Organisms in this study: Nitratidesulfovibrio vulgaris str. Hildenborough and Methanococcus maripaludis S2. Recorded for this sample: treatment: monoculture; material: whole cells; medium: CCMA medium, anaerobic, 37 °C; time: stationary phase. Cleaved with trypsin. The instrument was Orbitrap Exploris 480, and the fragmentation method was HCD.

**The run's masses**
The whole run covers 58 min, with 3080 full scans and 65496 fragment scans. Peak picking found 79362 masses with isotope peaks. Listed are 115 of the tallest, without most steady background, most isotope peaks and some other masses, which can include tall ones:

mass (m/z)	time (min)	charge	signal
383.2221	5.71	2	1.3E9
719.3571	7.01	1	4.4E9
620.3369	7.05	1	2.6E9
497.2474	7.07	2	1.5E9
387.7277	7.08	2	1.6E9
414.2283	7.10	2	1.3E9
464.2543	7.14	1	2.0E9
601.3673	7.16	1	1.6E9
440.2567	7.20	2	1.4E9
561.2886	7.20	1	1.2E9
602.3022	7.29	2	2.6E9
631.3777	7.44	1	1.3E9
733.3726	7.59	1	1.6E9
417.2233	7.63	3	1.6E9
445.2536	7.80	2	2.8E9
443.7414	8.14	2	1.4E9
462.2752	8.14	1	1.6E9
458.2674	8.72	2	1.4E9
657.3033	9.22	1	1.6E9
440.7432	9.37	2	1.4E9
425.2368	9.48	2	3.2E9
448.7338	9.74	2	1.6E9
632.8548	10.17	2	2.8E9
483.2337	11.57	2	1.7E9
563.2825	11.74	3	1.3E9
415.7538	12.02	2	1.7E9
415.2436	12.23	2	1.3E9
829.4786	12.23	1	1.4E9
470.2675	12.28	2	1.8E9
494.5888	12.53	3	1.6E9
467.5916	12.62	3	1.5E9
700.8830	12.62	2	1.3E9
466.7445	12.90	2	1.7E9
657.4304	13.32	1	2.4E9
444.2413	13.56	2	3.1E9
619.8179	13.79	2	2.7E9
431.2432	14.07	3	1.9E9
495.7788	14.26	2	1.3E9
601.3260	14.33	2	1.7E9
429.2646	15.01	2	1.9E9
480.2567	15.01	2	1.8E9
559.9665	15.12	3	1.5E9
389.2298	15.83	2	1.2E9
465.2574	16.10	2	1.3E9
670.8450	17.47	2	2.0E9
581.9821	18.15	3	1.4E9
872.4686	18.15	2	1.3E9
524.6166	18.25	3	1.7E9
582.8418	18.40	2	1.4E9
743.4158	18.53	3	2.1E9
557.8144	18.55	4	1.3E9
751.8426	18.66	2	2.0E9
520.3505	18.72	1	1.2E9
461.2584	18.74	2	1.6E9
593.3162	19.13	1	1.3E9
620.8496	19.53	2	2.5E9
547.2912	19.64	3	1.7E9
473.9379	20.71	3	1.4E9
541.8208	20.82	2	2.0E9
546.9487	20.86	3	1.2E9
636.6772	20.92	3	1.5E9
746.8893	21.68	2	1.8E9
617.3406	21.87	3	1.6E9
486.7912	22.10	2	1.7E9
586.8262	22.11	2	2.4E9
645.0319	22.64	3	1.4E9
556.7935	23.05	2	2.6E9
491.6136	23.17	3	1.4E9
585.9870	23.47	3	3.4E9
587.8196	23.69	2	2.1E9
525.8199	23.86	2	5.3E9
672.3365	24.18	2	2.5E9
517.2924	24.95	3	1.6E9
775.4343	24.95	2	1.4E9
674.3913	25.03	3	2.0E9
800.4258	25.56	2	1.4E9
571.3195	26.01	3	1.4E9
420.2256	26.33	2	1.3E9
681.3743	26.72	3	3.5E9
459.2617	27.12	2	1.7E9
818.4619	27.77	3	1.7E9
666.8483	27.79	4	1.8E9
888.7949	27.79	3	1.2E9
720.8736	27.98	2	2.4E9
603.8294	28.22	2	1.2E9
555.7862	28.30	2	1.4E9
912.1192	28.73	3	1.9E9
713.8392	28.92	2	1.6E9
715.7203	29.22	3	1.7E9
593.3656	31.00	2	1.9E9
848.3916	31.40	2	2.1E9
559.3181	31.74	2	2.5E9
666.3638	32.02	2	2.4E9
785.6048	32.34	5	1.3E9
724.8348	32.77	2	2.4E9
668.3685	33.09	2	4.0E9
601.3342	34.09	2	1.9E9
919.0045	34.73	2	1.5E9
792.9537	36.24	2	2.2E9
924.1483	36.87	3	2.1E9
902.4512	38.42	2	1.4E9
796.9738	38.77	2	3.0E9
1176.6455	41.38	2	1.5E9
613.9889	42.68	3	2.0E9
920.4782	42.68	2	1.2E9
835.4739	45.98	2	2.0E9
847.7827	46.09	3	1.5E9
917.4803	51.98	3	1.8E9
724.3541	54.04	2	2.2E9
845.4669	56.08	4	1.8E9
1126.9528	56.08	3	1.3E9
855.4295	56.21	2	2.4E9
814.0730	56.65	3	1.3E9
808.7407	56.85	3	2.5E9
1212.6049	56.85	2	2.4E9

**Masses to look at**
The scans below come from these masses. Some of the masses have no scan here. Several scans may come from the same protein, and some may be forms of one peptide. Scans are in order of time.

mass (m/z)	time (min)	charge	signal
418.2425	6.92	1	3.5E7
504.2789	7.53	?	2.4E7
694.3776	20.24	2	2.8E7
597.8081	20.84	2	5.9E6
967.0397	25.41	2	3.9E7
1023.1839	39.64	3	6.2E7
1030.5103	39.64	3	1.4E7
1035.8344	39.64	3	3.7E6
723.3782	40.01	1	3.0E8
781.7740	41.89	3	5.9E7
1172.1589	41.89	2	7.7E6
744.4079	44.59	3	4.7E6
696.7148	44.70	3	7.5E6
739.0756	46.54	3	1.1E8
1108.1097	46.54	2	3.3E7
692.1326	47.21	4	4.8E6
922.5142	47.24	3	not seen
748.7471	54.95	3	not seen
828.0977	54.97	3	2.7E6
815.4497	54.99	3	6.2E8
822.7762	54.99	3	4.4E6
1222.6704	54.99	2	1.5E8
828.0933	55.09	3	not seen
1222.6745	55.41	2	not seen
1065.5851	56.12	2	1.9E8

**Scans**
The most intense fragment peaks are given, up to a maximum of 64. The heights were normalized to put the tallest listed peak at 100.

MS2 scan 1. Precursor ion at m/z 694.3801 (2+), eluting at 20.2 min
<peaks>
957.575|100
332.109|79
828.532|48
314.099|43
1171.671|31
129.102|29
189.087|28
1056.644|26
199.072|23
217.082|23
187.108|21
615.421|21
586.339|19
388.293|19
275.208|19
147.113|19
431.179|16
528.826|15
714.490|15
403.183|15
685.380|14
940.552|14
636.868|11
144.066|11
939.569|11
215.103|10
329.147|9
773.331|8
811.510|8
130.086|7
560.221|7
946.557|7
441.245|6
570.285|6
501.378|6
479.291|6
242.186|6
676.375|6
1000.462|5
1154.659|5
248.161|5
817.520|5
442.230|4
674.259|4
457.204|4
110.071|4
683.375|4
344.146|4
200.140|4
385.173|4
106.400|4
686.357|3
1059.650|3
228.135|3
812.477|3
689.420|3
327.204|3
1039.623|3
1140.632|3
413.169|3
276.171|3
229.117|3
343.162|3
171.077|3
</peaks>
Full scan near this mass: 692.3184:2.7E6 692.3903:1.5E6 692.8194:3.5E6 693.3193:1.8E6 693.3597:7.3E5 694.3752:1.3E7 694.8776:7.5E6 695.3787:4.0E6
Labelled peaks:
957.575: y8
332.109: b3
828.532: y7
314.099: b3-H2O
1171.671: y10
129.102: y1-H2O
189.087: a2
1056.644: y9
199.072: b2-H2O
217.082: b2
615.421: y5
586.339: y10^2
388.293: y3
275.208: y2
147.113: y1
431.179: b4
528.826: y9^2
714.490: y6
403.183: a4
940.552: y8-NH3
636.868: y11^2
939.569: y8-H2O
773.331: b7
811.510: y7-NH3
130.086: y1-NH3
560.221: b5
441.245: internal NVNI
501.378: y4
479.291: y8^2
242.186: internal LK
1000.462: b9
674.259: b6
457.204: internal ENVN
344.146: internal DVE
200.140: internal NI-CO
228.135: internal NI
327.204: internal VNI
1039.623: y9-NH3
413.169: b4-H2O
229.117: internal VE
343.162: internal VEN
Likeliest peptide: DTDVENVNILKK
Conf.: 99%
Not ruled out: none
From: Flavoprotein related protein (MMP1167, Q6LY26)
Probably co-isolated: DVNLEKLAKETK (2+, m/z 694.40): b2 215.103, y2 248.161, b3 329.147, b4 442.230, y6 689.420, y7 817.520, y8 946.557, y9 1059.650, b10 1140.632

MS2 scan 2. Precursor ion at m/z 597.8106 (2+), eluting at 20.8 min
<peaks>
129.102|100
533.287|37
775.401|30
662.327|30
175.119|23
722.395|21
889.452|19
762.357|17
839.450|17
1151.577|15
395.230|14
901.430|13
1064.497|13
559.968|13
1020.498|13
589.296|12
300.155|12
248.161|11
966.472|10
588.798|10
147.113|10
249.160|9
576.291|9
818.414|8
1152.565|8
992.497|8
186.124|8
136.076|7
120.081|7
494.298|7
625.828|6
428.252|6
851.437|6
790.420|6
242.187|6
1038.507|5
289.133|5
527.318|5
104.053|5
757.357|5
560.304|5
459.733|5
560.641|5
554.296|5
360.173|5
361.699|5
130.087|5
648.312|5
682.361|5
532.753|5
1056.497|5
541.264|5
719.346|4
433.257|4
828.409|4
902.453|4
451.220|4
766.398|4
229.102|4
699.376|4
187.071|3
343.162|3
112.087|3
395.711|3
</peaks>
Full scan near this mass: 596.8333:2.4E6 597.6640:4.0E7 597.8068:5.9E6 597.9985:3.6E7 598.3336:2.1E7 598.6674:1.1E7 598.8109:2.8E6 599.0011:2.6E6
Labelled peaks: no ion series assigned
Likeliest peptide: no confident match
Several fragments fit a peptide of similar m/z: IKGEIVGKDEPMVFTK (3+, m/z 597.66): y1 147.113, b2 242.187, y2 248.161, y3 395.230, b4 428.252, y4 494.298, y6 722.395, y7 851.437, y10 1151.577

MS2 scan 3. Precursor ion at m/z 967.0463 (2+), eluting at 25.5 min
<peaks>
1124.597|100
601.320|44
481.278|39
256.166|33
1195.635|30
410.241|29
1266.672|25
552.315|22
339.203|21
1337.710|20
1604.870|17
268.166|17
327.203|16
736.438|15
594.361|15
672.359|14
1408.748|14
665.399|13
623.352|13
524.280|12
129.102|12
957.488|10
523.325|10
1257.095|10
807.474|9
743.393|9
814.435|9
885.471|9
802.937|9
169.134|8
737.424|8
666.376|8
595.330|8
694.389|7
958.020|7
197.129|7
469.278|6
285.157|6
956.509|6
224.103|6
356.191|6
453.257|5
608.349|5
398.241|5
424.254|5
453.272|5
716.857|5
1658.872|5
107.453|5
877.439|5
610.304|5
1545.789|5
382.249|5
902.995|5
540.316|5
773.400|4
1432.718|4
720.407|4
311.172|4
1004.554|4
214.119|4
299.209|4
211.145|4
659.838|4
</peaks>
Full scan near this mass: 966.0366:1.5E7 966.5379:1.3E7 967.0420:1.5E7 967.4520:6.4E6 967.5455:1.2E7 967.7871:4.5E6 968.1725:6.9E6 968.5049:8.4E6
Labelled peaks:
129.102: y1-H2O
885.471: b15-NH3^2
958.020: precursor-H2O^2
716.857: b12^2
1658.872: b14
877.439: b7
610.304: b10^2
1545.789: b13
773.400: b13^2
1432.718: b12
659.838: b11^2
Likeliest peptide: LYIRDTDVENVNILKK
Conf.: 90%
Not ruled out: none
From: Flavoprotein related protein (MMP1167, Q6LY26)
Probably co-isolated: AAIAPVAAAAPAAAAAAPVEEK (2+, m/z 966.04): b3 256.166, b4 327.203, b5 424.254, b6 523.325, b7 594.361, y5 601.320, b8 665.399, y6 672.359, b9 736.438, y7 743.393, b10 807.474, y8 814.435, y10 956.509, y12 1124.597, y13 1195.635, y14 1266.672, y15 1337.710, y16 1408.748, y18 1604.870

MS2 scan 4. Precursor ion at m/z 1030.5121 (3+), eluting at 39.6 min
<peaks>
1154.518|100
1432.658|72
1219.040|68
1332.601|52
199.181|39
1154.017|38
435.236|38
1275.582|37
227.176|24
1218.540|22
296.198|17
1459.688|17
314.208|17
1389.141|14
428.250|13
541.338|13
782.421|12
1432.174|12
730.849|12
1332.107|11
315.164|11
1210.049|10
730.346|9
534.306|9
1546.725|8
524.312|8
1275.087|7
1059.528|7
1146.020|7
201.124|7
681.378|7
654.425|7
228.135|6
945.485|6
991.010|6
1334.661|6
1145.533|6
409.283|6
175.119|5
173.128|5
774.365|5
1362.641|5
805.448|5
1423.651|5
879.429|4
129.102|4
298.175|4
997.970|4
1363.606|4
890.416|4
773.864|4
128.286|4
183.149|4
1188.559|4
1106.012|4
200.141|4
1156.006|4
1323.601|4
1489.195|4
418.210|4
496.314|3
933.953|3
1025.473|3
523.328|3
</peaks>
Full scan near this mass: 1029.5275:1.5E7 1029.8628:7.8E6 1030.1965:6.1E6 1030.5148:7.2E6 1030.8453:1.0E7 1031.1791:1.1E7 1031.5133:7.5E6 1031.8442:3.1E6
Labelled peaks:
1154.518: y20^2 iso1
199.181: a2
1154.017: y20^2
435.236: y3
1275.582: y10
227.176: b2
1218.540: y21^2
296.198: b3-H2O
1459.688: y12
314.208: b3
428.250: internal ISLN
541.338: b5
782.421: y6
1432.174: y25^2
730.849: y12^2 iso1
1332.107: y23^2
315.164: internal SLN
1210.049: y21-NH3^2
730.346: y12^2
534.306: y4
1546.725: y13
524.312: b5-NH3
1275.087: y22^2
1059.528: y8
201.124: internal IS
681.378: y5
654.425: b6
228.135: internal LN
945.485: y7
1145.533: y20-NH3^2
409.283: b4-H2O
175.119: y1
173.128: internal IS-CO
774.365: y13^2 iso1
1362.641: y11
1423.651: y25-NH3^2
298.175: internal SPI
773.864: y13^2
1188.559: y9
200.141: internal LN-CO
1323.601: y23-NH3^2
418.210: y3-NH3
523.328: b5-H2O
Likeliest peptide: IISLNIEPSEQSPISPSSENYTFVPYR and a sodium ion in place of a proton (+21.982 Da), position not fixed by the fragments
Conf.: 90%
Not ruled out: none
From: PRC-barrel domain-containing protein (MMP0916, Q6LYS2)

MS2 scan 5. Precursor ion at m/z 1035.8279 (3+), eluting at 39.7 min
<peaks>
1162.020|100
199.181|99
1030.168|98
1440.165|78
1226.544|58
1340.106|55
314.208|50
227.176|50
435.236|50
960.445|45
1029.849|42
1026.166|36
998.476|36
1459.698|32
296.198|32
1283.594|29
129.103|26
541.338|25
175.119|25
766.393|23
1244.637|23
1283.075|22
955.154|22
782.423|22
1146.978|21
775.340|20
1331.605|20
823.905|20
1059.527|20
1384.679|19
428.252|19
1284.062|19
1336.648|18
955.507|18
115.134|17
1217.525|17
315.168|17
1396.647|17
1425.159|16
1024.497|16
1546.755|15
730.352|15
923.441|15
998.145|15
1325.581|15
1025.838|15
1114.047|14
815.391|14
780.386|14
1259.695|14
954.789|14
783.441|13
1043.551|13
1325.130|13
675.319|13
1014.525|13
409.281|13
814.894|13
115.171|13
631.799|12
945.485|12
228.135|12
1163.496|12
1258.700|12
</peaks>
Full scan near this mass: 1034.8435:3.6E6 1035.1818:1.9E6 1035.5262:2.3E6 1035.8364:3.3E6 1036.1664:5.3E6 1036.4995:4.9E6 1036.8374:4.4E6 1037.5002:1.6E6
Labelled peaks:
1162.020: y20^2
199.181: a2
1030.168: precursor-NH3^3
1440.165: y25^2
1226.544: y21^2
1340.106: y23^2
314.208: b3
227.176: b2
435.236: y3
960.445: y25^3
998.476: y26^3 iso1
1459.698: y12
296.198: b3-H2O
541.338: b5
175.119: y1
1283.075: y22^2
782.423: y6
1331.605: b12-H2O
1059.527: y8
428.252: internal ISLN
1217.525: y21-H2O^2
315.168: internal SLN
1396.647: y24^2
730.352: y12^2
998.145: y26^3
409.281: b4-H2O
945.485: y7
228.135: internal LN
Likeliest peptide: IISLNIEPSEQSPISPSSENYTFVPYR with a calcium ion in place of two protons (+37.947 Da); the site is not settled
Conf.: 40%
Not ruled out: none
From: PRC-barrel domain-containing protein (MMP0916, Q6LYS2), if the peptide is right

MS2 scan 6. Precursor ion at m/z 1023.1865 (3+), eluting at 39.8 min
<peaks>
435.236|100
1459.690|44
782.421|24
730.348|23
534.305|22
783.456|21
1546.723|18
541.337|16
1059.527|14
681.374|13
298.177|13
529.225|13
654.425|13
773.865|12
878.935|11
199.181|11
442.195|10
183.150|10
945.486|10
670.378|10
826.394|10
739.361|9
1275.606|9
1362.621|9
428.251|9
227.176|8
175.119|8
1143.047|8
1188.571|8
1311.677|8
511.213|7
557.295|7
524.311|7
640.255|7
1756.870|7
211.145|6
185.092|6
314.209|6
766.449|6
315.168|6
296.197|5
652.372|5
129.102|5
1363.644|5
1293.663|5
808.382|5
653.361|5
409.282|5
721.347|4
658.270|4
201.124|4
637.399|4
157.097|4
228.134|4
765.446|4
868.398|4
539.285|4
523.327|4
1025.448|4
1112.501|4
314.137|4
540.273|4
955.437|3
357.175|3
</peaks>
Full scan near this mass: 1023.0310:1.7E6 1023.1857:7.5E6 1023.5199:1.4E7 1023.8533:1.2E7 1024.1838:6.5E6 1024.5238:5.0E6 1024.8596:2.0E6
Compared with scan 4, the neutral mass is about 21.98 Da lighter. Recurring here: scan 4's y7, y8, y9, y10, y12, y12^2, y13 and y13^2. Shifted by that mass, divided by the ion's charge: scan 4's y20^2 to 1143.047.
Labelled peaks:
435.236: y3
1459.690: y12
782.421: y6
730.348: y12^2
534.305: y4
783.456: b7
1546.723: y13
541.337: b5
1059.527: y8
681.374: y5
298.177: internal SPI
529.225: internal PSEQS
654.425: b6
773.865: y13^2
878.935: y15^2
199.181: a2
442.195: internal PSEQ
183.150: internal PI-CO
945.486: y7
1275.606: y10
428.251: internal ISLN
227.176: b2
175.119: y1
1143.047: y20^2
1188.571: y9
1311.677: b12
524.311: b5-NH3
1756.870: y15
211.145: internal PI
185.092: internal PS
314.209: b3
315.168: internal SLN
296.197: b3-H2O
1293.663: b12-H2O
409.282: b4-H2O
721.347: y12-H2O^2
201.124: internal IS
637.399: b6-NH3
157.097: internal PS-CO
228.134: internal LN
765.446: b7-H2O
523.327: b5-H2O
314.137: internal EPS
357.175: internal NIE
Likeliest peptide: IISLNIEPSEQSPISPSSENYTFVPYR
Conf.: 99%
Not ruled out: none
From: PRC-barrel domain-containing protein (MMP0916, Q6LYS2)

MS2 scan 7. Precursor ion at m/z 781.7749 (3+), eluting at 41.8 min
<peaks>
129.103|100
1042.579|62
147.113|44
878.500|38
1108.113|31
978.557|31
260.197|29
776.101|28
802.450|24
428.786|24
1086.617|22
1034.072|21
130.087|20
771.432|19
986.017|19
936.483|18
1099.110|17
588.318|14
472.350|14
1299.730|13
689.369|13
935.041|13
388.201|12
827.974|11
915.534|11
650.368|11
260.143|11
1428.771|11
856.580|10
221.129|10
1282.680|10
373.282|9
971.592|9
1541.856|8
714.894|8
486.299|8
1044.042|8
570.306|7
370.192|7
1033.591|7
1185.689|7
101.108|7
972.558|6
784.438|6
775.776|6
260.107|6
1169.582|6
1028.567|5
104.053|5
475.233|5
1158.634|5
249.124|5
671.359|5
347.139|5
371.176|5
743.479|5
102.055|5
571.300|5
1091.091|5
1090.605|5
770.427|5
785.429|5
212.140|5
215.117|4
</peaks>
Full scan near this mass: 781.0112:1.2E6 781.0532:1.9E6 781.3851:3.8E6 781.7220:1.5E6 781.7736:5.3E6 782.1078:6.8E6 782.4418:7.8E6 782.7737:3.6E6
Labelled peaks:
129.103: y1-H2O
1042.579: y18^2
147.113: y1
878.500: y15^2
1108.113: y19^2
978.557: y17^2
260.197: y2
776.101: precursor-NH3^3
802.450: b7
428.786: y7^2
1086.617: y9
1034.072: y18-NH3^2
130.087: y1-NH3
771.432: y13^2
986.017: b17^2
936.483: b16^2
1099.110: b19^2
588.318: b5
472.350: y4
1299.730: y11
689.369: b6
935.041: y16^2
388.201: b3
827.974: y14^2
915.534: b8
650.368: y11^2
260.143: b2
1428.771: y12
373.282: y3
971.592: y8
1541.856: y13
714.894: y12^2
486.299: y8^2
570.306: b5-H2O
370.192: b3-H2O
1185.689: y10
101.108: a1
784.438: b7-H2O
260.107: internal MQ
104.053: M immonium
475.233: b4
671.359: b6-H2O
347.139: internal MQS
371.176: b3-NH3
743.479: y6
102.055: E immonium
785.429: b7-NH3
Likeliest peptide: KMQSITILENVDDIRDVLLK
Conf.: 99%
Not ruled out: none
From: Flavoprotein related protein (MMP1167, Q6LY26)

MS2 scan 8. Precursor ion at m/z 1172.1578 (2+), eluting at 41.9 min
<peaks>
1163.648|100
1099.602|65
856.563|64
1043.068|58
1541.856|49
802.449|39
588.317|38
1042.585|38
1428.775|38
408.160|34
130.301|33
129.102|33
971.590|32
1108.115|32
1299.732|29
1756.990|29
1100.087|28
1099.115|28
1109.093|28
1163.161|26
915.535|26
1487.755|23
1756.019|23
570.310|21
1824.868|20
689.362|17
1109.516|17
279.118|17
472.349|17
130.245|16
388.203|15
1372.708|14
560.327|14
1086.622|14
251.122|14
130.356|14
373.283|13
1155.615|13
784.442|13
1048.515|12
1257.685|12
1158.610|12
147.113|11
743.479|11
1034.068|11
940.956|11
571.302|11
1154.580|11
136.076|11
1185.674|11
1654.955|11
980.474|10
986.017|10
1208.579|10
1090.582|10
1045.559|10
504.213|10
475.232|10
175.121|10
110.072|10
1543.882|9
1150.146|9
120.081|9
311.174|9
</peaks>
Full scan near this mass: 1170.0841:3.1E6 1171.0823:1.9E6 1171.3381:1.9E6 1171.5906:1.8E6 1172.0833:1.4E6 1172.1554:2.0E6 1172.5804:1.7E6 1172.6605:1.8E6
Same neutral mass as scan 7, in a different charge state and at about the same time. The peaks in common include that scan's y8, y9, y10, y11, y12, y13, y18^2 and y19^2.
Labelled peaks:
1163.648: precursor-NH3^2
1099.602: y19-NH3^2
856.563: y7
1541.856: y13
802.449: b7
588.317: b5
1042.585: y18^2
1428.775: y12
129.102: y1-H2O
971.590: y8
1108.115: y19^2
1299.732: y11
1099.115: b19^2
1163.161: precursor-H2O^2
915.535: b8
1487.755: b13
1756.019: y15
570.310: b5-H2O
689.362: b6
472.349: y4
388.203: b3
1372.708: b12
560.327: a5
1086.622: y9
373.283: y3
784.442: b7-H2O
1257.685: b11
1158.610: b10
147.113: y1
743.479: y6
1034.068: y18-NH3^2
571.302: b5-NH3
1185.674: y10
1654.955: y14
986.017: b17^2
1090.582: b19-NH3^2
475.232: b4
Likeliest peptide: KMQSITILENVDDIRDVLLK
Conf.: 99%
Not ruled out: none
From: Flavoprotein related protein (MMP1167, Q6LY26)

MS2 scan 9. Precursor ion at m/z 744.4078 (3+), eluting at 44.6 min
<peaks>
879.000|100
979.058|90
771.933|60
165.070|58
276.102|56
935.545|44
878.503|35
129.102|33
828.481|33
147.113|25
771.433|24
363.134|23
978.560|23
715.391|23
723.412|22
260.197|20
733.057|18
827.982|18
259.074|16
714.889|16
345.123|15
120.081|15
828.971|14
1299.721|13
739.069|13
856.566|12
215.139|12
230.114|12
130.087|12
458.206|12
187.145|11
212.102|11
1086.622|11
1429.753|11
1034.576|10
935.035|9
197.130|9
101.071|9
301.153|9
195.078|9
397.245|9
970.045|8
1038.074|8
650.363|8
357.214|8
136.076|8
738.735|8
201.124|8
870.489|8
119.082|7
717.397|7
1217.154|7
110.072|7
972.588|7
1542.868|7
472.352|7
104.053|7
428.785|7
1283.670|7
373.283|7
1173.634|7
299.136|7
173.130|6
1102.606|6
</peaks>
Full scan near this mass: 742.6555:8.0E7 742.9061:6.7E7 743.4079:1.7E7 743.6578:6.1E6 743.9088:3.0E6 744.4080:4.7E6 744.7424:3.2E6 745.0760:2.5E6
Against scan 8, the neutral mass is about 112.10 Da lighter. The peaks in common include scan 8's y1, y3, y4, y7, y9 and y11. Shifted by that mass: scan 8's b3 to 276.102 (b2 here), b4 to 363.134 (b3 here).
Labelled peaks:
276.102: b2
878.503: y15^2
129.102: y1-H2O
828.481: y14^2 iso1
147.113: y1
771.433: y13^2
363.134: b3
978.560: y17^2
715.391: y12^2 iso1
260.197: y2
827.982: y14^2
259.074: b2-NH3
714.889: y12^2
345.123: b3-H2O
1299.721: y11
739.069: precursor-NH3^3 iso1
856.566: y7
130.087: y1-NH3
458.206: b4-H2O
187.145: y3^2
212.102: b2-CH4SO
1086.622: y9
935.035: y16^2
101.071: Q immonium
970.045: y17-NH3^2
650.363: y11^2
738.735: precursor-NH3^3
472.352: y4
104.053: M immonium
428.785: y7^2
373.283: y3
299.136: b3-CH4SO
Likeliest peptide: M[+15.9949]QSITILENVDDIRDVLLK
Conf.: 99%
Not ruled out: none
From: Flavoprotein related protein (MMP1167, Q6LY26)

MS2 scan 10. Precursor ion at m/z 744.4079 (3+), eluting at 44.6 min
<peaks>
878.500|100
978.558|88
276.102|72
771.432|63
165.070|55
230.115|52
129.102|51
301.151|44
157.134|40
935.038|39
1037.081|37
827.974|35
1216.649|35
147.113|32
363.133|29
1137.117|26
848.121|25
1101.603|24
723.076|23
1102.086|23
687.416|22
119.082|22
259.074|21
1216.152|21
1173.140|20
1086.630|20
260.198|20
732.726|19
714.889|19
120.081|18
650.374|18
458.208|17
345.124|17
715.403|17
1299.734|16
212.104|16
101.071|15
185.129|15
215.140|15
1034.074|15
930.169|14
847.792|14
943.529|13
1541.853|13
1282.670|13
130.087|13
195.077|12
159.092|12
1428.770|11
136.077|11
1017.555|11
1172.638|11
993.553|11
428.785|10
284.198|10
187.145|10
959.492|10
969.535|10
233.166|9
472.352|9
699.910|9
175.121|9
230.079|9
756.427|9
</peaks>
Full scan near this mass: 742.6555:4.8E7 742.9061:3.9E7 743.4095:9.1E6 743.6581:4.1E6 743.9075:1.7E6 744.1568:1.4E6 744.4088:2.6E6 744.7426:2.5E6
The same precursor as scan 9 and at about the same time. The peaks in common include that scan's y11, y11^2, y12^2, y13^2, y14^2, y15^2, y16^2 and y17^2.
Labelled peaks:
878.500: y15^2
978.558: y17^2
276.102: b2
771.432: y13^2
129.102: y1-H2O
935.038: y16^2
827.974: y14^2
147.113: y1
363.133: b3
723.076: precursor-CH4SO^3
259.074: b2-NH3
1086.630: y9
260.198: y2
714.889: y12^2
650.374: y11^2
458.208: b4-H2O
345.124: b3-H2O
1299.734: y11
212.104: b2-CH4SO
101.071: Q immonium
215.140: internal IT
1034.074: y18-NH3^2
1541.853: y13
130.087: y1-NH3
1428.770: y12
428.785: y7^2
187.145: y3^2
472.352: y4
Likeliest peptide: M[+15.9949]QSITILENVDDIRDVLLK
Conf.: 99%
Not ruled out: none
From: Flavoprotein related protein (MMP1167, Q6LY26)

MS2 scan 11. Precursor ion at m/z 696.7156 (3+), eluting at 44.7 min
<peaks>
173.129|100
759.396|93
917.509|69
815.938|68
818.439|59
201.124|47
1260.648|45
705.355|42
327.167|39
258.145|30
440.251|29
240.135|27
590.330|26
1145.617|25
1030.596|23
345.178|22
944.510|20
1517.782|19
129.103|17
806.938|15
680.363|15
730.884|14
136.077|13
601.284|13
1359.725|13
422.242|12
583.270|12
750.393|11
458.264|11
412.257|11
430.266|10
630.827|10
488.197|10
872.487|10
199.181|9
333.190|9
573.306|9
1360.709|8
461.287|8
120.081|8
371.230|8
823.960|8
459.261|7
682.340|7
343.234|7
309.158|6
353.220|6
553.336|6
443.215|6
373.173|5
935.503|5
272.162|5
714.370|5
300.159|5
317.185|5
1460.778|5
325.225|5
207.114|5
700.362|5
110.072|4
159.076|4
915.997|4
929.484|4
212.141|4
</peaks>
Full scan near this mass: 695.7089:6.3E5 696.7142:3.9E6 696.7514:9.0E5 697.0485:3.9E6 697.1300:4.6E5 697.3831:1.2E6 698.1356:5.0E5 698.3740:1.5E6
Labelled peaks:
173.129: a2
759.396: y14^2
917.509: y8
815.938: y15^2
818.439: y7
201.124: b2
1260.648: y11
705.355: y6
327.167: b4-H2O
258.145: b3
440.251: b5-H2O
240.135: b3-H2O
590.330: y5
1145.617: y10
1030.596: y9
345.178: b4
944.510: y18^2
1517.782: y14
806.938: y15-H2O^2
680.363: y12^2
730.884: y13^2
1359.725: y12
750.393: y14-H2O^2
458.264: b5
430.266: a5
630.827: y11^2
872.487: y16^2
333.190: y3
573.306: y10^2
461.287: y4
371.230: internal LGSI
459.261: y8^2
553.336: b6-H2O
443.215: internal VDDI
373.173: internal DEK
935.503: y18-H2O^2
272.162: internal IGT
317.185: a4
1460.778: y13
159.076: internal GT
915.997: y17^2
Likeliest peptide: SLGSIIGTVDDIVIDEKTGR
Conf.: 99%
Not ruled out: none
From: PRC-barrel domain-containing protein (MMP0916, Q6LYS2)

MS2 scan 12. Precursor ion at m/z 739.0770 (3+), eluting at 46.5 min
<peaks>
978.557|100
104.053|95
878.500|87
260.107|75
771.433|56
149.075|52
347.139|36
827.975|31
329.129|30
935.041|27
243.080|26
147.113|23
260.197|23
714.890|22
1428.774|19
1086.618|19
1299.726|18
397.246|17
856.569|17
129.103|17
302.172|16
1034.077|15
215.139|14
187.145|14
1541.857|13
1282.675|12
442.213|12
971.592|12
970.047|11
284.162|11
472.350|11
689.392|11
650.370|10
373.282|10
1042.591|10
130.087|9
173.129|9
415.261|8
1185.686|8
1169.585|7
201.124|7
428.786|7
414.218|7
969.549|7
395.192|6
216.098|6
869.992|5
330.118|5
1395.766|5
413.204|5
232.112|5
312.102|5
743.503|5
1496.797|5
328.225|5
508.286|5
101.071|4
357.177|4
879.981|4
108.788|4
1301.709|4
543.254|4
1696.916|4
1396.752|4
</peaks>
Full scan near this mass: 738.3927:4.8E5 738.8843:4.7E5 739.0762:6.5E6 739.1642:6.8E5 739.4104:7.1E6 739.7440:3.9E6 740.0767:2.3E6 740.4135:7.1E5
Compared with scan 9, the neutral mass is about 15.99 Da lighter. Shared peaks include that scan's y11, y11^2, y12^2, y13^2, y14^2, y15^2, y16^2 and y17^2. Shifted by that mass: that scan's b2 to 260.107, b3 to 347.139.
Labelled peaks:
978.557: y17^2
104.053: M immonium
878.500: y15^2
260.107: b2
771.433: y13^2
347.139: b3
827.975: y14^2
329.129: b3-H2O
935.041: y16^2
243.080: b2-NH3
147.113: y1
260.197: y2
714.890: y12^2
1428.774: y12
1086.618: y9
1299.726: y11
856.569: y7
129.103: y1-H2O
302.172: internal SIT
1034.077: y18-NH3^2
215.139: internal IT
187.145: y3^2
1541.857: y13
442.213: b4-H2O
971.592: y8
970.047: y17-NH3^2
284.162: internal SIT-H2O
472.350: y4
650.370: y11^2
373.282: y3
1042.591: y18^2
130.087: y1-NH3
173.129: internal SI-CO
1185.686: y10
201.124: internal SI
428.786: y7^2
969.549: y17-H2O^2
216.098: internal QS
869.992: y15-NH3^2
232.112: a2
328.225: internal ITI
101.071: Q immonium
357.177: internal LEN
Likeliest peptide: MQSITILENVDDIRDVLLK
Conf.: 99%
Not ruled out: none
From: Flavoprotein related protein (MMP1167, Q6LY26)

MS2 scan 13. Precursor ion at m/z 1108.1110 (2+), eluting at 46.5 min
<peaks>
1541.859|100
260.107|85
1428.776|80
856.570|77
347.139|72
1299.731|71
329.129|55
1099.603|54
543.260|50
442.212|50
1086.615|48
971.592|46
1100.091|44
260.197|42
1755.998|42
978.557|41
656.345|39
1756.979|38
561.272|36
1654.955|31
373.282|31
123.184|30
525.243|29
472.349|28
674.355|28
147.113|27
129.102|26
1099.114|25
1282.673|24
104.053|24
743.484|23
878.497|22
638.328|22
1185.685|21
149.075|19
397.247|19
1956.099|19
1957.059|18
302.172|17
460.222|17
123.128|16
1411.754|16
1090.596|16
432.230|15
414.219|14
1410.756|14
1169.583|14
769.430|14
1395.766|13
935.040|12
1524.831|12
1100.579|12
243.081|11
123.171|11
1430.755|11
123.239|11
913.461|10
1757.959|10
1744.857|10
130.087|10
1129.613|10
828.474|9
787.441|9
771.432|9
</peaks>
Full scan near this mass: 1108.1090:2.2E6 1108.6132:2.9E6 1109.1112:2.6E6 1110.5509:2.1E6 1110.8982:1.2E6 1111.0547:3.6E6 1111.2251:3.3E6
Same neutral mass as scan 12, at another charge and at about the same time. Recurring here: that scan's y10, y11, y12, y13, y13^2, y15^2, y16^2 and y17^2.
Labelled peaks:
1541.859: y13
260.107: b2
1428.776: y12
856.570: y7
347.139: b3
1299.731: y11
329.129: b3-H2O
1099.603: precursor-NH3^2
543.260: b5-H2O
442.212: b4-H2O
1086.615: y9
971.592: y8
260.197: y2
1755.998: y15
978.557: y17^2
656.345: b6-H2O
561.272: b5
1654.955: y14
373.282: y3
472.349: y4
674.355: b6
147.113: y1
129.102: y1-H2O
104.053: M immonium
743.484: y6
878.497: y15^2
1185.685: y10
1956.099: y17
302.172: internal SIT
460.222: b4
1411.754: y12-NH3
432.230: a4
1410.756: y12-H2O
769.430: b7-H2O
935.040: y16^2
1524.831: y13-NH3
243.081: b2-NH3
913.461: b16-NH3^2
130.087: y1-NH3
787.441: b7
771.432: y13^2
Likeliest peptide: MQSITILENVDDIRDVLLK
Conf.: 99%
Not ruled out: none
From: Flavoprotein related protein (MMP1167, Q6LY26)

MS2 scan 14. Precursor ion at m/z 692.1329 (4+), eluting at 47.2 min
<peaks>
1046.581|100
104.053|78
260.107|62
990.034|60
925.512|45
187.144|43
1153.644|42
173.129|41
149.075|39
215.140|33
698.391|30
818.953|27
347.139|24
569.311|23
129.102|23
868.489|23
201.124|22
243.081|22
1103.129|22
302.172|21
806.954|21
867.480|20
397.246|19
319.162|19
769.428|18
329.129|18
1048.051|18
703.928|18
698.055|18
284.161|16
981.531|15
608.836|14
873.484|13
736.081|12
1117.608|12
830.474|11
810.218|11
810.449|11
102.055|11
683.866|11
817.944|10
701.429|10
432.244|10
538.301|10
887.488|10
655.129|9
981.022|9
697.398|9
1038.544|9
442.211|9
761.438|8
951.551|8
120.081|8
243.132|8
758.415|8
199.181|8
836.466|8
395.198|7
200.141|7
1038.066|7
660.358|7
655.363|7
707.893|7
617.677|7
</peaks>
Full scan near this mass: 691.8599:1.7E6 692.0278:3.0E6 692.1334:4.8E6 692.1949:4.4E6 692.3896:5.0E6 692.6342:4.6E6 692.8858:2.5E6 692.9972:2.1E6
Compared with scan 12, this peptide measures about 550.29 Da heavier. Recurring here: that scan's b2 and b3. Shifted by that mass, divided by the ion's charge: scan 12's y1 to 697.398 (y6 here), y7^2 to 703.928 (y12^2 here), y11^2 to 925.512 (y16^2 here), y12^2 to 990.034 (y17^2 here), y13^2 to 1046.581 (y18^2 here).
Labelled peaks:
1046.581: y18^2
104.053: M immonium
260.107: b2
990.034: y17^2
925.512: y16^2
187.144: internal IT-CO
1153.644: y20^2
173.129: internal SI-CO
215.140: internal IT
698.391: y18^3 iso1
818.953: y14^2
347.139: b3
569.311: y5
868.489: y15^2
201.124: internal SI
243.081: b2-NH3
1103.129: y19^2
302.172: internal SIT
319.162: y3
769.428: y20^3
329.129: b3-H2O
703.928: y12^2
698.055: y18^3
284.161: internal SIT-H2O
981.531: y17-NH3^2
810.449: y14-NH3^2
102.055: E immonium
432.244: y4
981.022: y17-H2O^2
697.398: y6
442.211: b4-H2O
761.438: y13^2
243.132: internal LE
1038.066: y18-NH3^2
660.358: y17^3
Likeliest peptide: MQSITILENVDDIRDVLLKHIKGD
Conf.: 99%
Not ruled out: none
From: Flavoprotein related protein (MMP1167, Q6LY26)

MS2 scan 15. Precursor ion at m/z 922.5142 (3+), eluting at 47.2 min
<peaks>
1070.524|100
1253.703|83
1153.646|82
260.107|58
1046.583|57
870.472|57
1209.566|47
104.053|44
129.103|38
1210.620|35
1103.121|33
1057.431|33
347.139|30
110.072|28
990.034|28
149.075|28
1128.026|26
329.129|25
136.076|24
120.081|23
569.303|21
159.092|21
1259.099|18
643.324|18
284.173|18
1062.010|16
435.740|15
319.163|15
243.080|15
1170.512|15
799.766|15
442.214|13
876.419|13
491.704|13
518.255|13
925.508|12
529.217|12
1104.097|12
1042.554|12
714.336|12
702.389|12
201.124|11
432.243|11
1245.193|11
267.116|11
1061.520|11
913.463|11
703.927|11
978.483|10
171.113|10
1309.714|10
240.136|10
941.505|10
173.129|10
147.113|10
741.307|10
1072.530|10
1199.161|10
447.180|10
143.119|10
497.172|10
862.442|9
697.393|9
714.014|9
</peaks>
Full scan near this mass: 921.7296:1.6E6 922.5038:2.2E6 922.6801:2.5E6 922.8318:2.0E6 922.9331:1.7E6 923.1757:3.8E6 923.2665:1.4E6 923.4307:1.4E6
Same neutral mass as scan 14, at another charge and at about the same time. Recurring here: scan 14's y5, y6, y12^2, y16^2, y17^2, y18^2, y19^2 and y20^2.
Labelled peaks:
1253.703: y22^2
1153.646: y20^2
260.107: b2
1046.583: y18^2
104.053: M immonium
1103.121: y19^2
347.139: b3
110.072: H immonium
990.034: y17^2
329.129: b3-H2O
569.303: y5
319.163: y3
243.080: b2-NH3
442.214: b4-H2O
925.508: y16^2
201.124: internal SI
432.243: y4
1245.193: y22-NH3^2
913.463: b16-NH3^2
703.927: y12^2
173.129: internal SI-CO
697.393: y6
Likeliest peptide: MQSITILENVDDIRDVLLKHIKGD
Conf.: 90%
Not ruled out: none
From: Flavoprotein related protein (MMP1167, Q6LY26)

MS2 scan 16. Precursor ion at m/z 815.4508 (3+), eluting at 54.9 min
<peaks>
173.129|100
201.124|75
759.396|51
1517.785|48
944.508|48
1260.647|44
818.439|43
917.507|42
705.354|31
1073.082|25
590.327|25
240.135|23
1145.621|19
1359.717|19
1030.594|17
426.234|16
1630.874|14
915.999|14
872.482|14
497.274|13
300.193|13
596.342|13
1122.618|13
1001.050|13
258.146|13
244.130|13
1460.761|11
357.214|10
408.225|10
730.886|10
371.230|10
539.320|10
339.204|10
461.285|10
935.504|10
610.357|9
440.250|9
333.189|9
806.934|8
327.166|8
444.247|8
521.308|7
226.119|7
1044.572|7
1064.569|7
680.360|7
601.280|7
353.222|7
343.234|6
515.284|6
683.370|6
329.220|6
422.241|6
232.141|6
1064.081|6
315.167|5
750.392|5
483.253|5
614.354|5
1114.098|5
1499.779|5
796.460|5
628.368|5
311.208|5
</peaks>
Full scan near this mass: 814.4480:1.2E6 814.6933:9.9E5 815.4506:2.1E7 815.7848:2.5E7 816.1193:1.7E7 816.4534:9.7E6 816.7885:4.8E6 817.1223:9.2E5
Relative to scan 11, the neutral mass is about 356.21 Da heavier. Recurring here: that scan's y12^2, y13, y13^2, y14, y14^2, y16^2, y17^2 and y18^2. Shifted by that mass: that scan's b3 to 614.354 (b7 here).
Labelled peaks:
173.129: a2
201.124: b2
759.396: y14^2
1517.785: y14
944.508: y18^2
1260.647: y11
818.439: y7
917.507: y8
705.354: y6
1073.082: y21^2
590.327: y5
240.135: internal EK-H2O
1145.621: y10
1359.717: y12
1030.594: y9
426.234: b5-H2O
1630.874: y15
915.999: y17^2
872.482: y16^2
300.193: b3
596.342: b7-H2O
1122.618: y22^2
1001.050: y19^2
258.146: internal EK
244.130: internal VGS
1460.761: y13
357.214: b4
730.886: y13^2
371.230: internal LGSI
539.320: b6-H2O
339.204: b4-H2O
461.285: y4
935.504: y18-H2O^2
333.189: y3
806.934: y15-H2O^2
444.247: b5
226.119: internal VGS-H2O
1044.572: y20^2
1064.569: y21-NH3^2
680.360: y12^2
683.370: b8-H2O
329.220: a4
232.141: y2
1064.081: y21-H2O^2
315.167: internal GSLG
750.392: y14-H2O^2
614.354: b7
1114.098: y22-NH3^2
1499.779: y14-H2O
796.460: b9-H2O
Likeliest peptide: SIVGSLGSIIGTVDDIVIDEKTGR
Conf.: 99%
Not ruled out: none
From: PRC-barrel domain-containing protein (MMP0916, Q6LYS2)

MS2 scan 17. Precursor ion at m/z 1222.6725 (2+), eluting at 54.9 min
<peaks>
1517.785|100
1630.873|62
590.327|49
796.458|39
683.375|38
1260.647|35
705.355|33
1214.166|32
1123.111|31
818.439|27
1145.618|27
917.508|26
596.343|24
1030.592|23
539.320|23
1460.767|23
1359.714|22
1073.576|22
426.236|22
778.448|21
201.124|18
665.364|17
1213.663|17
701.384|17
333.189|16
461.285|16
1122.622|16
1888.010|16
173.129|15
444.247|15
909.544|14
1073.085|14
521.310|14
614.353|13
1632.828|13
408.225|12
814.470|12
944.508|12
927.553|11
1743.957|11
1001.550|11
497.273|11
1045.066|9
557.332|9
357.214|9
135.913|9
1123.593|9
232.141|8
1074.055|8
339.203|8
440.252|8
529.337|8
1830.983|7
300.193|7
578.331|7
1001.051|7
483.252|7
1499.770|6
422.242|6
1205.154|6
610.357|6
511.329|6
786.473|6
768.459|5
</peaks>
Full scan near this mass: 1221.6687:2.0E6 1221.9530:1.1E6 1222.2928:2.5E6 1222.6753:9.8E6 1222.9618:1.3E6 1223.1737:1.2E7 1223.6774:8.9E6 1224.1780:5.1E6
Same neutral mass as scan 16, in a different charge state and at about the same time. Recurring here: scan 16's y11, y12, y13, y14, y15, y18^2, y19^2 and y21^2.
Labelled peaks:
1517.785: y14
1630.873: y15
590.327: y5
796.458: b9-H2O
683.375: b8-H2O
1260.647: y11
705.355: y6
1214.166: precursor-NH3^2
818.439: y7
1145.618: y10
917.508: y8
596.343: b7-H2O
1030.592: y9
539.320: b6-H2O
1460.767: y13
1359.714: y12
426.236: b5-H2O
201.124: b2
1213.663: precursor-H2O^2
701.384: b8
333.189: y3
461.285: y4
1888.010: y18
173.129: a2
444.247: b5
909.544: b10-H2O
1073.085: y21^2
614.353: b7
814.470: b9
944.508: y18^2
927.553: b10
1743.957: y16
1001.550: y19^2 iso1
557.332: b6
357.214: b4
232.141: y2
339.203: b4-H2O
529.337: a6
1830.983: y17
300.193: b3
1001.051: y19^2
1499.770: y14-H2O
786.473: a9
Likeliest peptide: SIVGSLGSIIGTVDDIVIDEKTGR
Conf.: 99%
Not ruled out: none
From: PRC-barrel domain-containing protein (MMP0916, Q6LYS2)

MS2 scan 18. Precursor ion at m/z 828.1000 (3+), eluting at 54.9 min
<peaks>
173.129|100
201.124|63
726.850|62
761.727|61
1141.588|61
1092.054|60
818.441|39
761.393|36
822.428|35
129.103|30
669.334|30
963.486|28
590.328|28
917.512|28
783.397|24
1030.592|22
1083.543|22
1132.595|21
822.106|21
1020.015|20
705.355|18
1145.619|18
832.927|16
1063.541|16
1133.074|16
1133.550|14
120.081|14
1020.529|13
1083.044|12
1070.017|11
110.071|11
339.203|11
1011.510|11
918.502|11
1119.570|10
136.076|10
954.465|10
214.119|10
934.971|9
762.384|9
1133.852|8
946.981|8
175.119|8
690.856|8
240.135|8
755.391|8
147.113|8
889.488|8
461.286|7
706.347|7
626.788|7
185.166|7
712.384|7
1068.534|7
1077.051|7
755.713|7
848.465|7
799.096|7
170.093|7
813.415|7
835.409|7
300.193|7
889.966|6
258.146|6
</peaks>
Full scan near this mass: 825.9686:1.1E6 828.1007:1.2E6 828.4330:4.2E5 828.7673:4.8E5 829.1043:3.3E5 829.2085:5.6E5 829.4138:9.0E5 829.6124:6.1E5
Relative to scan 16, the neutral mass is about 37.95 Da heavier. Shared peaks include that scan's b3, y4, y5, y6, y7, y8, y9 and y10. Shifted by that mass, divided by the ion's charge: scan 16's y17^2 to 934.971, y18^2 to 963.486, y20^2 to 1063.541, y21^2 to 1092.054, y22^2 to 1141.588.
Labelled peaks:
173.129: a2
201.124: b2
761.727: y22^3 iso1
1141.588: y22^2
1092.054: y21^2
818.441: y7
761.393: y22^3
822.428: precursor-NH3^3
963.486: y18^2
590.328: y5
917.512: y8
1030.592: y9
1083.543: y21-NH3^2
705.355: y6
1145.619: y10
1063.541: y20^2
1133.074: y22-NH3^2
1083.044: y21-H2O^2
339.203: b4-H2O
1011.510: y19-NH3^2
934.971: y17^2
175.119: y1
240.135: internal EK-H2O
461.286: y4
300.193: b3
258.146: internal EK
Likeliest peptide: SIVGSLGSIIGTVDDIVIDEKTGR and a potassium ion in place of a proton (+37.956 Da), position not fixed by the fragments
Conf.: 90%
Not ruled out: none
From: PRC-barrel domain-containing protein (MMP0916, Q6LYS2)

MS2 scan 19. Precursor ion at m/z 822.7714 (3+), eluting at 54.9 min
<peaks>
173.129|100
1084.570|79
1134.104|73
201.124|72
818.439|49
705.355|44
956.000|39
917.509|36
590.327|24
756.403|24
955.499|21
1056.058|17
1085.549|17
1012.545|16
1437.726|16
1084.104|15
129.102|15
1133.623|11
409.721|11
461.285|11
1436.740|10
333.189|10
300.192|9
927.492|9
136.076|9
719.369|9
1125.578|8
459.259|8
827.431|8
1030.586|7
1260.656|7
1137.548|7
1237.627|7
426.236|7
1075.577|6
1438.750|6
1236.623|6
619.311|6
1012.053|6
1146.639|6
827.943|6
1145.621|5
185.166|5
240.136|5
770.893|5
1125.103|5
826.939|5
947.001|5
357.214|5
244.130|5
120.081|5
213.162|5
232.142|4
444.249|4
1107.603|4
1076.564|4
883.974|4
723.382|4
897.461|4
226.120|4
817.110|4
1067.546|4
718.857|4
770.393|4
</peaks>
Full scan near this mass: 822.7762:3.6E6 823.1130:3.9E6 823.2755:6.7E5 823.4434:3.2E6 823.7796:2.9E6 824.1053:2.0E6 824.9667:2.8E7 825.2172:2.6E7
Labelled peaks: no ion series assigned
Likeliest peptide: not identified

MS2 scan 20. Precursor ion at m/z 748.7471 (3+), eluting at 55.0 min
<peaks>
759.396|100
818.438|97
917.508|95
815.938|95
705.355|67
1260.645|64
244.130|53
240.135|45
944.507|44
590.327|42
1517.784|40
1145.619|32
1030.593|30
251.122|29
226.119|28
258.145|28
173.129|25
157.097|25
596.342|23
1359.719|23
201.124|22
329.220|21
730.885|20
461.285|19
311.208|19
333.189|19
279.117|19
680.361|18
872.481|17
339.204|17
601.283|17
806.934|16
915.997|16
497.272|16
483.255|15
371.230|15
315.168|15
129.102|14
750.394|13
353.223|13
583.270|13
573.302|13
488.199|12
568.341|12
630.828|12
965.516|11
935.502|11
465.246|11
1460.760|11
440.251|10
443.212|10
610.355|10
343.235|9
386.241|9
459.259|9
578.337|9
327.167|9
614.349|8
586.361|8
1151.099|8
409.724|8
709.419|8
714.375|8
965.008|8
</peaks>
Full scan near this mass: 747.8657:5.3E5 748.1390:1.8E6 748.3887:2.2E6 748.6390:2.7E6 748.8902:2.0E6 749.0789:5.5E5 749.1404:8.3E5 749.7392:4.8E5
Compared with scan 11, this peptide measures about 156.09 Da heavier. The peaks in common include scan 11's y13, y13^2, y14, y14^2, y15^2, y16^2, y17^2 and y18^2. Moved by the same mass: scan 11's b5 to 614.349 (b7 here).
Labelled peaks:
759.396: y14^2
818.438: y7
917.508: y8
815.938: y15^2
705.355: y6
1260.645: y11
244.130: b3
240.135: internal EK-H2O
944.507: y18^2
590.327: y5
1517.784: y14
1145.619: y10
1030.593: y9
226.119: b3-H2O
258.145: internal EK
173.129: internal SL-CO
157.097: b2
596.342: b7-H2O
1359.719: y12
201.124: internal SL
730.885: y13^2
461.285: y4
333.189: y3
680.361: y12^2
872.481: y16^2
339.204: b4-H2O
806.934: y15-H2O^2
915.997: y17^2
483.255: b6-H2O
371.230: internal LGSI
315.168: internal GSLG
129.102: a2
750.394: y14-H2O^2
630.828: y11^2
935.502: y18-H2O^2
1460.760: y13
443.212: internal VDDI
459.259: y8^2
614.349: b7
586.361: a7
409.724: y7^2
Likeliest peptide: VGSLGSIIGTVDDIVIDEKTGR
Conf.: 99%
Not ruled out: none
From: PRC-barrel domain-containing protein (MMP0916, Q6LYS2)

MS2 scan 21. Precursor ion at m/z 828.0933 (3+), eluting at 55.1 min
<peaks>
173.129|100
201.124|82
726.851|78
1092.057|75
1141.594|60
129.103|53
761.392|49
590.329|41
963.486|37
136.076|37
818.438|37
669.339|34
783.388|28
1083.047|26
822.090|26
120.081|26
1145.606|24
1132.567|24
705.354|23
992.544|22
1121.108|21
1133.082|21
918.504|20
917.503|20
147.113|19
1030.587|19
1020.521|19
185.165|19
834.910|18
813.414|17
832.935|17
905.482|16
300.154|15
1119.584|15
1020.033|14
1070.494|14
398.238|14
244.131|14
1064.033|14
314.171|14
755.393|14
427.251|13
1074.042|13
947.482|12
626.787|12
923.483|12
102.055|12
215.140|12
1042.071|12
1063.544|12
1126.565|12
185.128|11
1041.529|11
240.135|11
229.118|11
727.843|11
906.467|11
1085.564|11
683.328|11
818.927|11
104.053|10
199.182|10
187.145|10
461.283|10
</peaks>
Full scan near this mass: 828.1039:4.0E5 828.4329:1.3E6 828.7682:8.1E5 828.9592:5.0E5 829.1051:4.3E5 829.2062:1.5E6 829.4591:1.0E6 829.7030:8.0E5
Compared with scan 16, this peptide measures about 37.93 Da heavier. Recurring here: that scan's b2, y4, y5, y6, y7, y8, y9 and y10. Moved by the same mass, divided by the ion's charge: scan 16's y18^2 to 963.486, y19^2 to 1020.033, y20^2 to 1063.544, y21^2 to 1092.057, y22^2 to 1141.594.
Labelled peaks:
173.129: a2
201.124: b2
1092.057: y21^2
1141.594: y22^2
761.392: y22^3
590.329: y5
963.486: y18^2
818.438: y7
1083.047: y21-H2O^2
822.090: precursor-H2O^3
1145.606: y10
1132.567: y22-H2O^2
705.354: y6
1133.082: y22-NH3^2
918.504: y8 iso1
917.503: y8
1030.587: y9
834.910: y15^2
1020.033: y19^2
244.131: internal VGS
102.055: E immonium
1063.544: y20^2
229.118: internal DI
461.283: y4
Likeliest peptide: SIVGSLGSIIGTVDDIVIDEKTGR + a calcium ion in place of two protons (+37.947 Da) (site open)
Conf.: 90%
Not ruled out: none
From: PRC-barrel domain-containing protein (MMP0916, Q6LYS2)

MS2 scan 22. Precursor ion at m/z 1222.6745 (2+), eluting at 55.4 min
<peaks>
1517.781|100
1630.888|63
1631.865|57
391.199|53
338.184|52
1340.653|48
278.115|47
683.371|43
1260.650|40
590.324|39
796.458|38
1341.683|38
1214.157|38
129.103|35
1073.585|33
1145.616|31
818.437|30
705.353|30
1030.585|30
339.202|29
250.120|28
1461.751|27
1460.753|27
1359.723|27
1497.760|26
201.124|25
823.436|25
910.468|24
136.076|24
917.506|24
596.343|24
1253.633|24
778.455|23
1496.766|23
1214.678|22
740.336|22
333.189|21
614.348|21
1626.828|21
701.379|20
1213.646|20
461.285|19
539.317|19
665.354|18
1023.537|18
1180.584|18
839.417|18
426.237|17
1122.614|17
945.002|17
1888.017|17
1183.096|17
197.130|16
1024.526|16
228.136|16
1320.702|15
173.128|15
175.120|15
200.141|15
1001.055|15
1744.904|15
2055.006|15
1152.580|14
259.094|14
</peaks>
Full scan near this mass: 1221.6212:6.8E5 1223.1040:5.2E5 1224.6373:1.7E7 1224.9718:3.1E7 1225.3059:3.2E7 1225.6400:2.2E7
Same neutral mass as scan 16, at another charge. Shared peaks include that scan's y10, y11, y12, y13, y14, y15, y19^2 and y22^2.
Labelled peaks:
1517.781: y14
1630.888: y15
683.371: b8-H2O
1260.650: y11
590.324: y5
796.458: b9-H2O
1341.683: y12-H2O
1214.157: precursor-NH3^2
1145.616: y10
818.437: y7
705.353: y6
1030.585: y9
339.202: b4-H2O
1461.751: y13 iso1
1460.753: y13
1359.723: y12
201.124: b2
917.506: y8
596.343: b7-H2O
333.189: y3
614.348: b7
701.379: b8
1213.646: precursor-H2O^2
461.285: y4
539.317: b6-H2O
426.237: b5-H2O
1122.614: y22^2
1888.017: y18
173.128: a2
175.120: y1
1001.055: y19^2
Likeliest peptide: SIVGSLGSIIGTVDDIVIDEKTGR
Conf.: 99%
Not ruled out: none
From: PRC-barrel domain-containing protein (MMP0916, Q6LYS2)
Probably co-isolated: NYIADLEEGVSTEISGTIVDYR (2+, m/z 1222.60): b2 278.115, y2 338.184, b3 391.199, y7 823.436, y8 910.468, y11 1253.633, y14 1496.766

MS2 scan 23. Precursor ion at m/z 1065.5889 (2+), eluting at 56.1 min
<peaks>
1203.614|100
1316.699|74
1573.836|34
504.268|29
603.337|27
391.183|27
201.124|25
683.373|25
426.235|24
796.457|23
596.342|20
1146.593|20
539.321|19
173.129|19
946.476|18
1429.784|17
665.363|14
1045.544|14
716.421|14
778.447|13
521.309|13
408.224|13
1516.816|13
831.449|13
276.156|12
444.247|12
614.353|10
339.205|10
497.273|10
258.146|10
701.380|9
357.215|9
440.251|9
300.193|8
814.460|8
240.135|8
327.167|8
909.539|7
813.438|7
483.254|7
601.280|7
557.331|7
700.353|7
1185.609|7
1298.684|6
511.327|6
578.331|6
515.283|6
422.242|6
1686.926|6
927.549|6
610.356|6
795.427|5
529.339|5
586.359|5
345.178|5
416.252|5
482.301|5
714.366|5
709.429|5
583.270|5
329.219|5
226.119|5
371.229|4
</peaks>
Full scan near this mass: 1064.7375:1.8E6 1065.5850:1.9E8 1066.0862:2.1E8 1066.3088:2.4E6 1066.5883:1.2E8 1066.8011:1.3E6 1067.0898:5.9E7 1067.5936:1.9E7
Relative to scan 17, the neutral mass is about 314.17 Da lighter. Recurring here: that scan's b2, b3, b4, b5, b6, b7, b8 and b10. Moved by the same mass: that scan's y5 to 276.156 (y2 here), y6 to 391.183 (y3 here), y7 to 504.268 (y4 here), y8 to 603.337 (y5 here), y9 to 716.421 (y6 here).
Labelled peaks:
1203.614: y11
1316.699: y12
1573.836: y15
504.268: y4
603.337: y5
391.183: y3
201.124: b2
683.373: b8-H2O
426.235: b5-H2O
796.457: b9-H2O
596.342: b7-H2O
1146.593: y10
539.321: b6-H2O
173.129: a2
946.476: y8
1429.784: y13
1045.544: y9
716.421: y6
1516.816: y14
831.449: y7
276.156: y2
444.247: b5
614.353: b7
339.205: b4-H2O
258.146: y2-H2O
701.380: b8
357.215: b4
300.193: b3
909.539: b10-H2O
813.438: y7-H2O
557.331: b6
1185.609: y11-H2O
1298.684: y12-H2O
1686.926: y16
927.549: b10
529.339: a6
586.359: a7
345.178: internal SLGS
416.252: a5
329.219: a4
371.229: internal LGSI
Likeliest peptide: SIVGSLGSIIGTVDDIVIDEK
Conf.: 99%
Not ruled out: none
From: PRC-barrel domain-containing protein (MMP0916, Q6LYS2)

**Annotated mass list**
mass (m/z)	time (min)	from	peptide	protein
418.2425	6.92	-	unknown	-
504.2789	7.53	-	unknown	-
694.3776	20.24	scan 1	DTDVENVNILKK	Flavoprotein related protein (Q6LY26)
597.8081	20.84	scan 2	unknown	-
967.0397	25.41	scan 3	LYIRDTDVENVNILKK	Flavoprotein related protein (Q6LY26)
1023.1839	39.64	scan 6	IISLNIEPSEQSPISPSSENYTFVPYR	PRC-barrel domain-containing protein (Q6LYS2)
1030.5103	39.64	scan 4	IISLNIEPSEQSPISPSSENYTFVPYR plus a sodium ion in place of a proton (+21.982 Da), site not determined	PRC-barrel domain-containing protein (Q6LYS2)
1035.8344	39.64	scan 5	IISLNIEPSEQSPISPSSENYTFVPYR + a calcium ion in place of two protons (+37.947 Da) (site open) (only a guess)	PRC-barrel domain-containing protein (Q6LYS2), if the peptide is right
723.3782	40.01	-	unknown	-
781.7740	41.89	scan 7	KMQSITILENVDDIRDVLLK	Flavoprotein related protein (Q6LY26)
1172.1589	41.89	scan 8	KMQSITILENVDDIRDVLLK	Flavoprotein related protein (Q6LY26)
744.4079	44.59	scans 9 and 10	M[+15.9949]QSITILENVDDIRDVLLK	Flavoprotein related protein (Q6LY26)
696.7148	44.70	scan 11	SLGSIIGTVDDIVIDEKTGR	PRC-barrel domain-containing protein (Q6LYS2)
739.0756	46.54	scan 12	MQSITILENVDDIRDVLLK	Flavoprotein related protein (Q6LY26)
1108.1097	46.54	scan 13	MQSITILENVDDIRDVLLK	Flavoprotein related protein (Q6LY26)
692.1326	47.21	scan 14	MQSITILENVDDIRDVLLKHIKGD	Flavoprotein related protein (Q6LY26)
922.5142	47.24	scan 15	MQSITILENVDDIRDVLLKHIKGD	Flavoprotein related protein (Q6LY26)
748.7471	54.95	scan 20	VGSLGSIIGTVDDIVIDEKTGR	PRC-barrel domain-containing protein (Q6LYS2)
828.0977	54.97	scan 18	SIVGSLGSIIGTVDDIVIDEKTGR + a potassium ion in place of a proton (+37.956 Da) (site open)	PRC-barrel domain-containing protein (Q6LYS2)
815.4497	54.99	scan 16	SIVGSLGSIIGTVDDIVIDEKTGR	PRC-barrel domain-containing protein (Q6LYS2)
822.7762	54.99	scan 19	unknown	-
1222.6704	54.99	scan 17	SIVGSLGSIIGTVDDIVIDEKTGR	PRC-barrel domain-containing protein (Q6LYS2)
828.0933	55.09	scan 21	SIVGSLGSIIGTVDDIVIDEKTGR + a calcium ion in place of two protons (+37.947 Da) (site open)	PRC-barrel domain-containing protein (Q6LYS2)
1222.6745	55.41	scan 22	SIVGSLGSIIGTVDDIVIDEKTGR	PRC-barrel domain-containing protein (Q6LYS2)
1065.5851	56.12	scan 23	SIVGSLGSIIGTVDDIVIDEK	PRC-barrel domain-containing protein (Q6LYS2)

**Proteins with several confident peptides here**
- Scans 1, 3, 7, 8, 9, 10, 12, 13, 14 and 15: 5 peptides of Flavoprotein related protein (MMP1167, Q6LY26). These scans cover residues 145-184 of its 184 residues.
- Scans 4, 6, 11, 16, 17, 18, 20, 21, 22 and 23: 5 peptides of PRC-barrel domain-containing protein (MMP0916, Q6LYS2). These scans cover residues 12-62 of its 82 residues. Scan 5 may belong here too.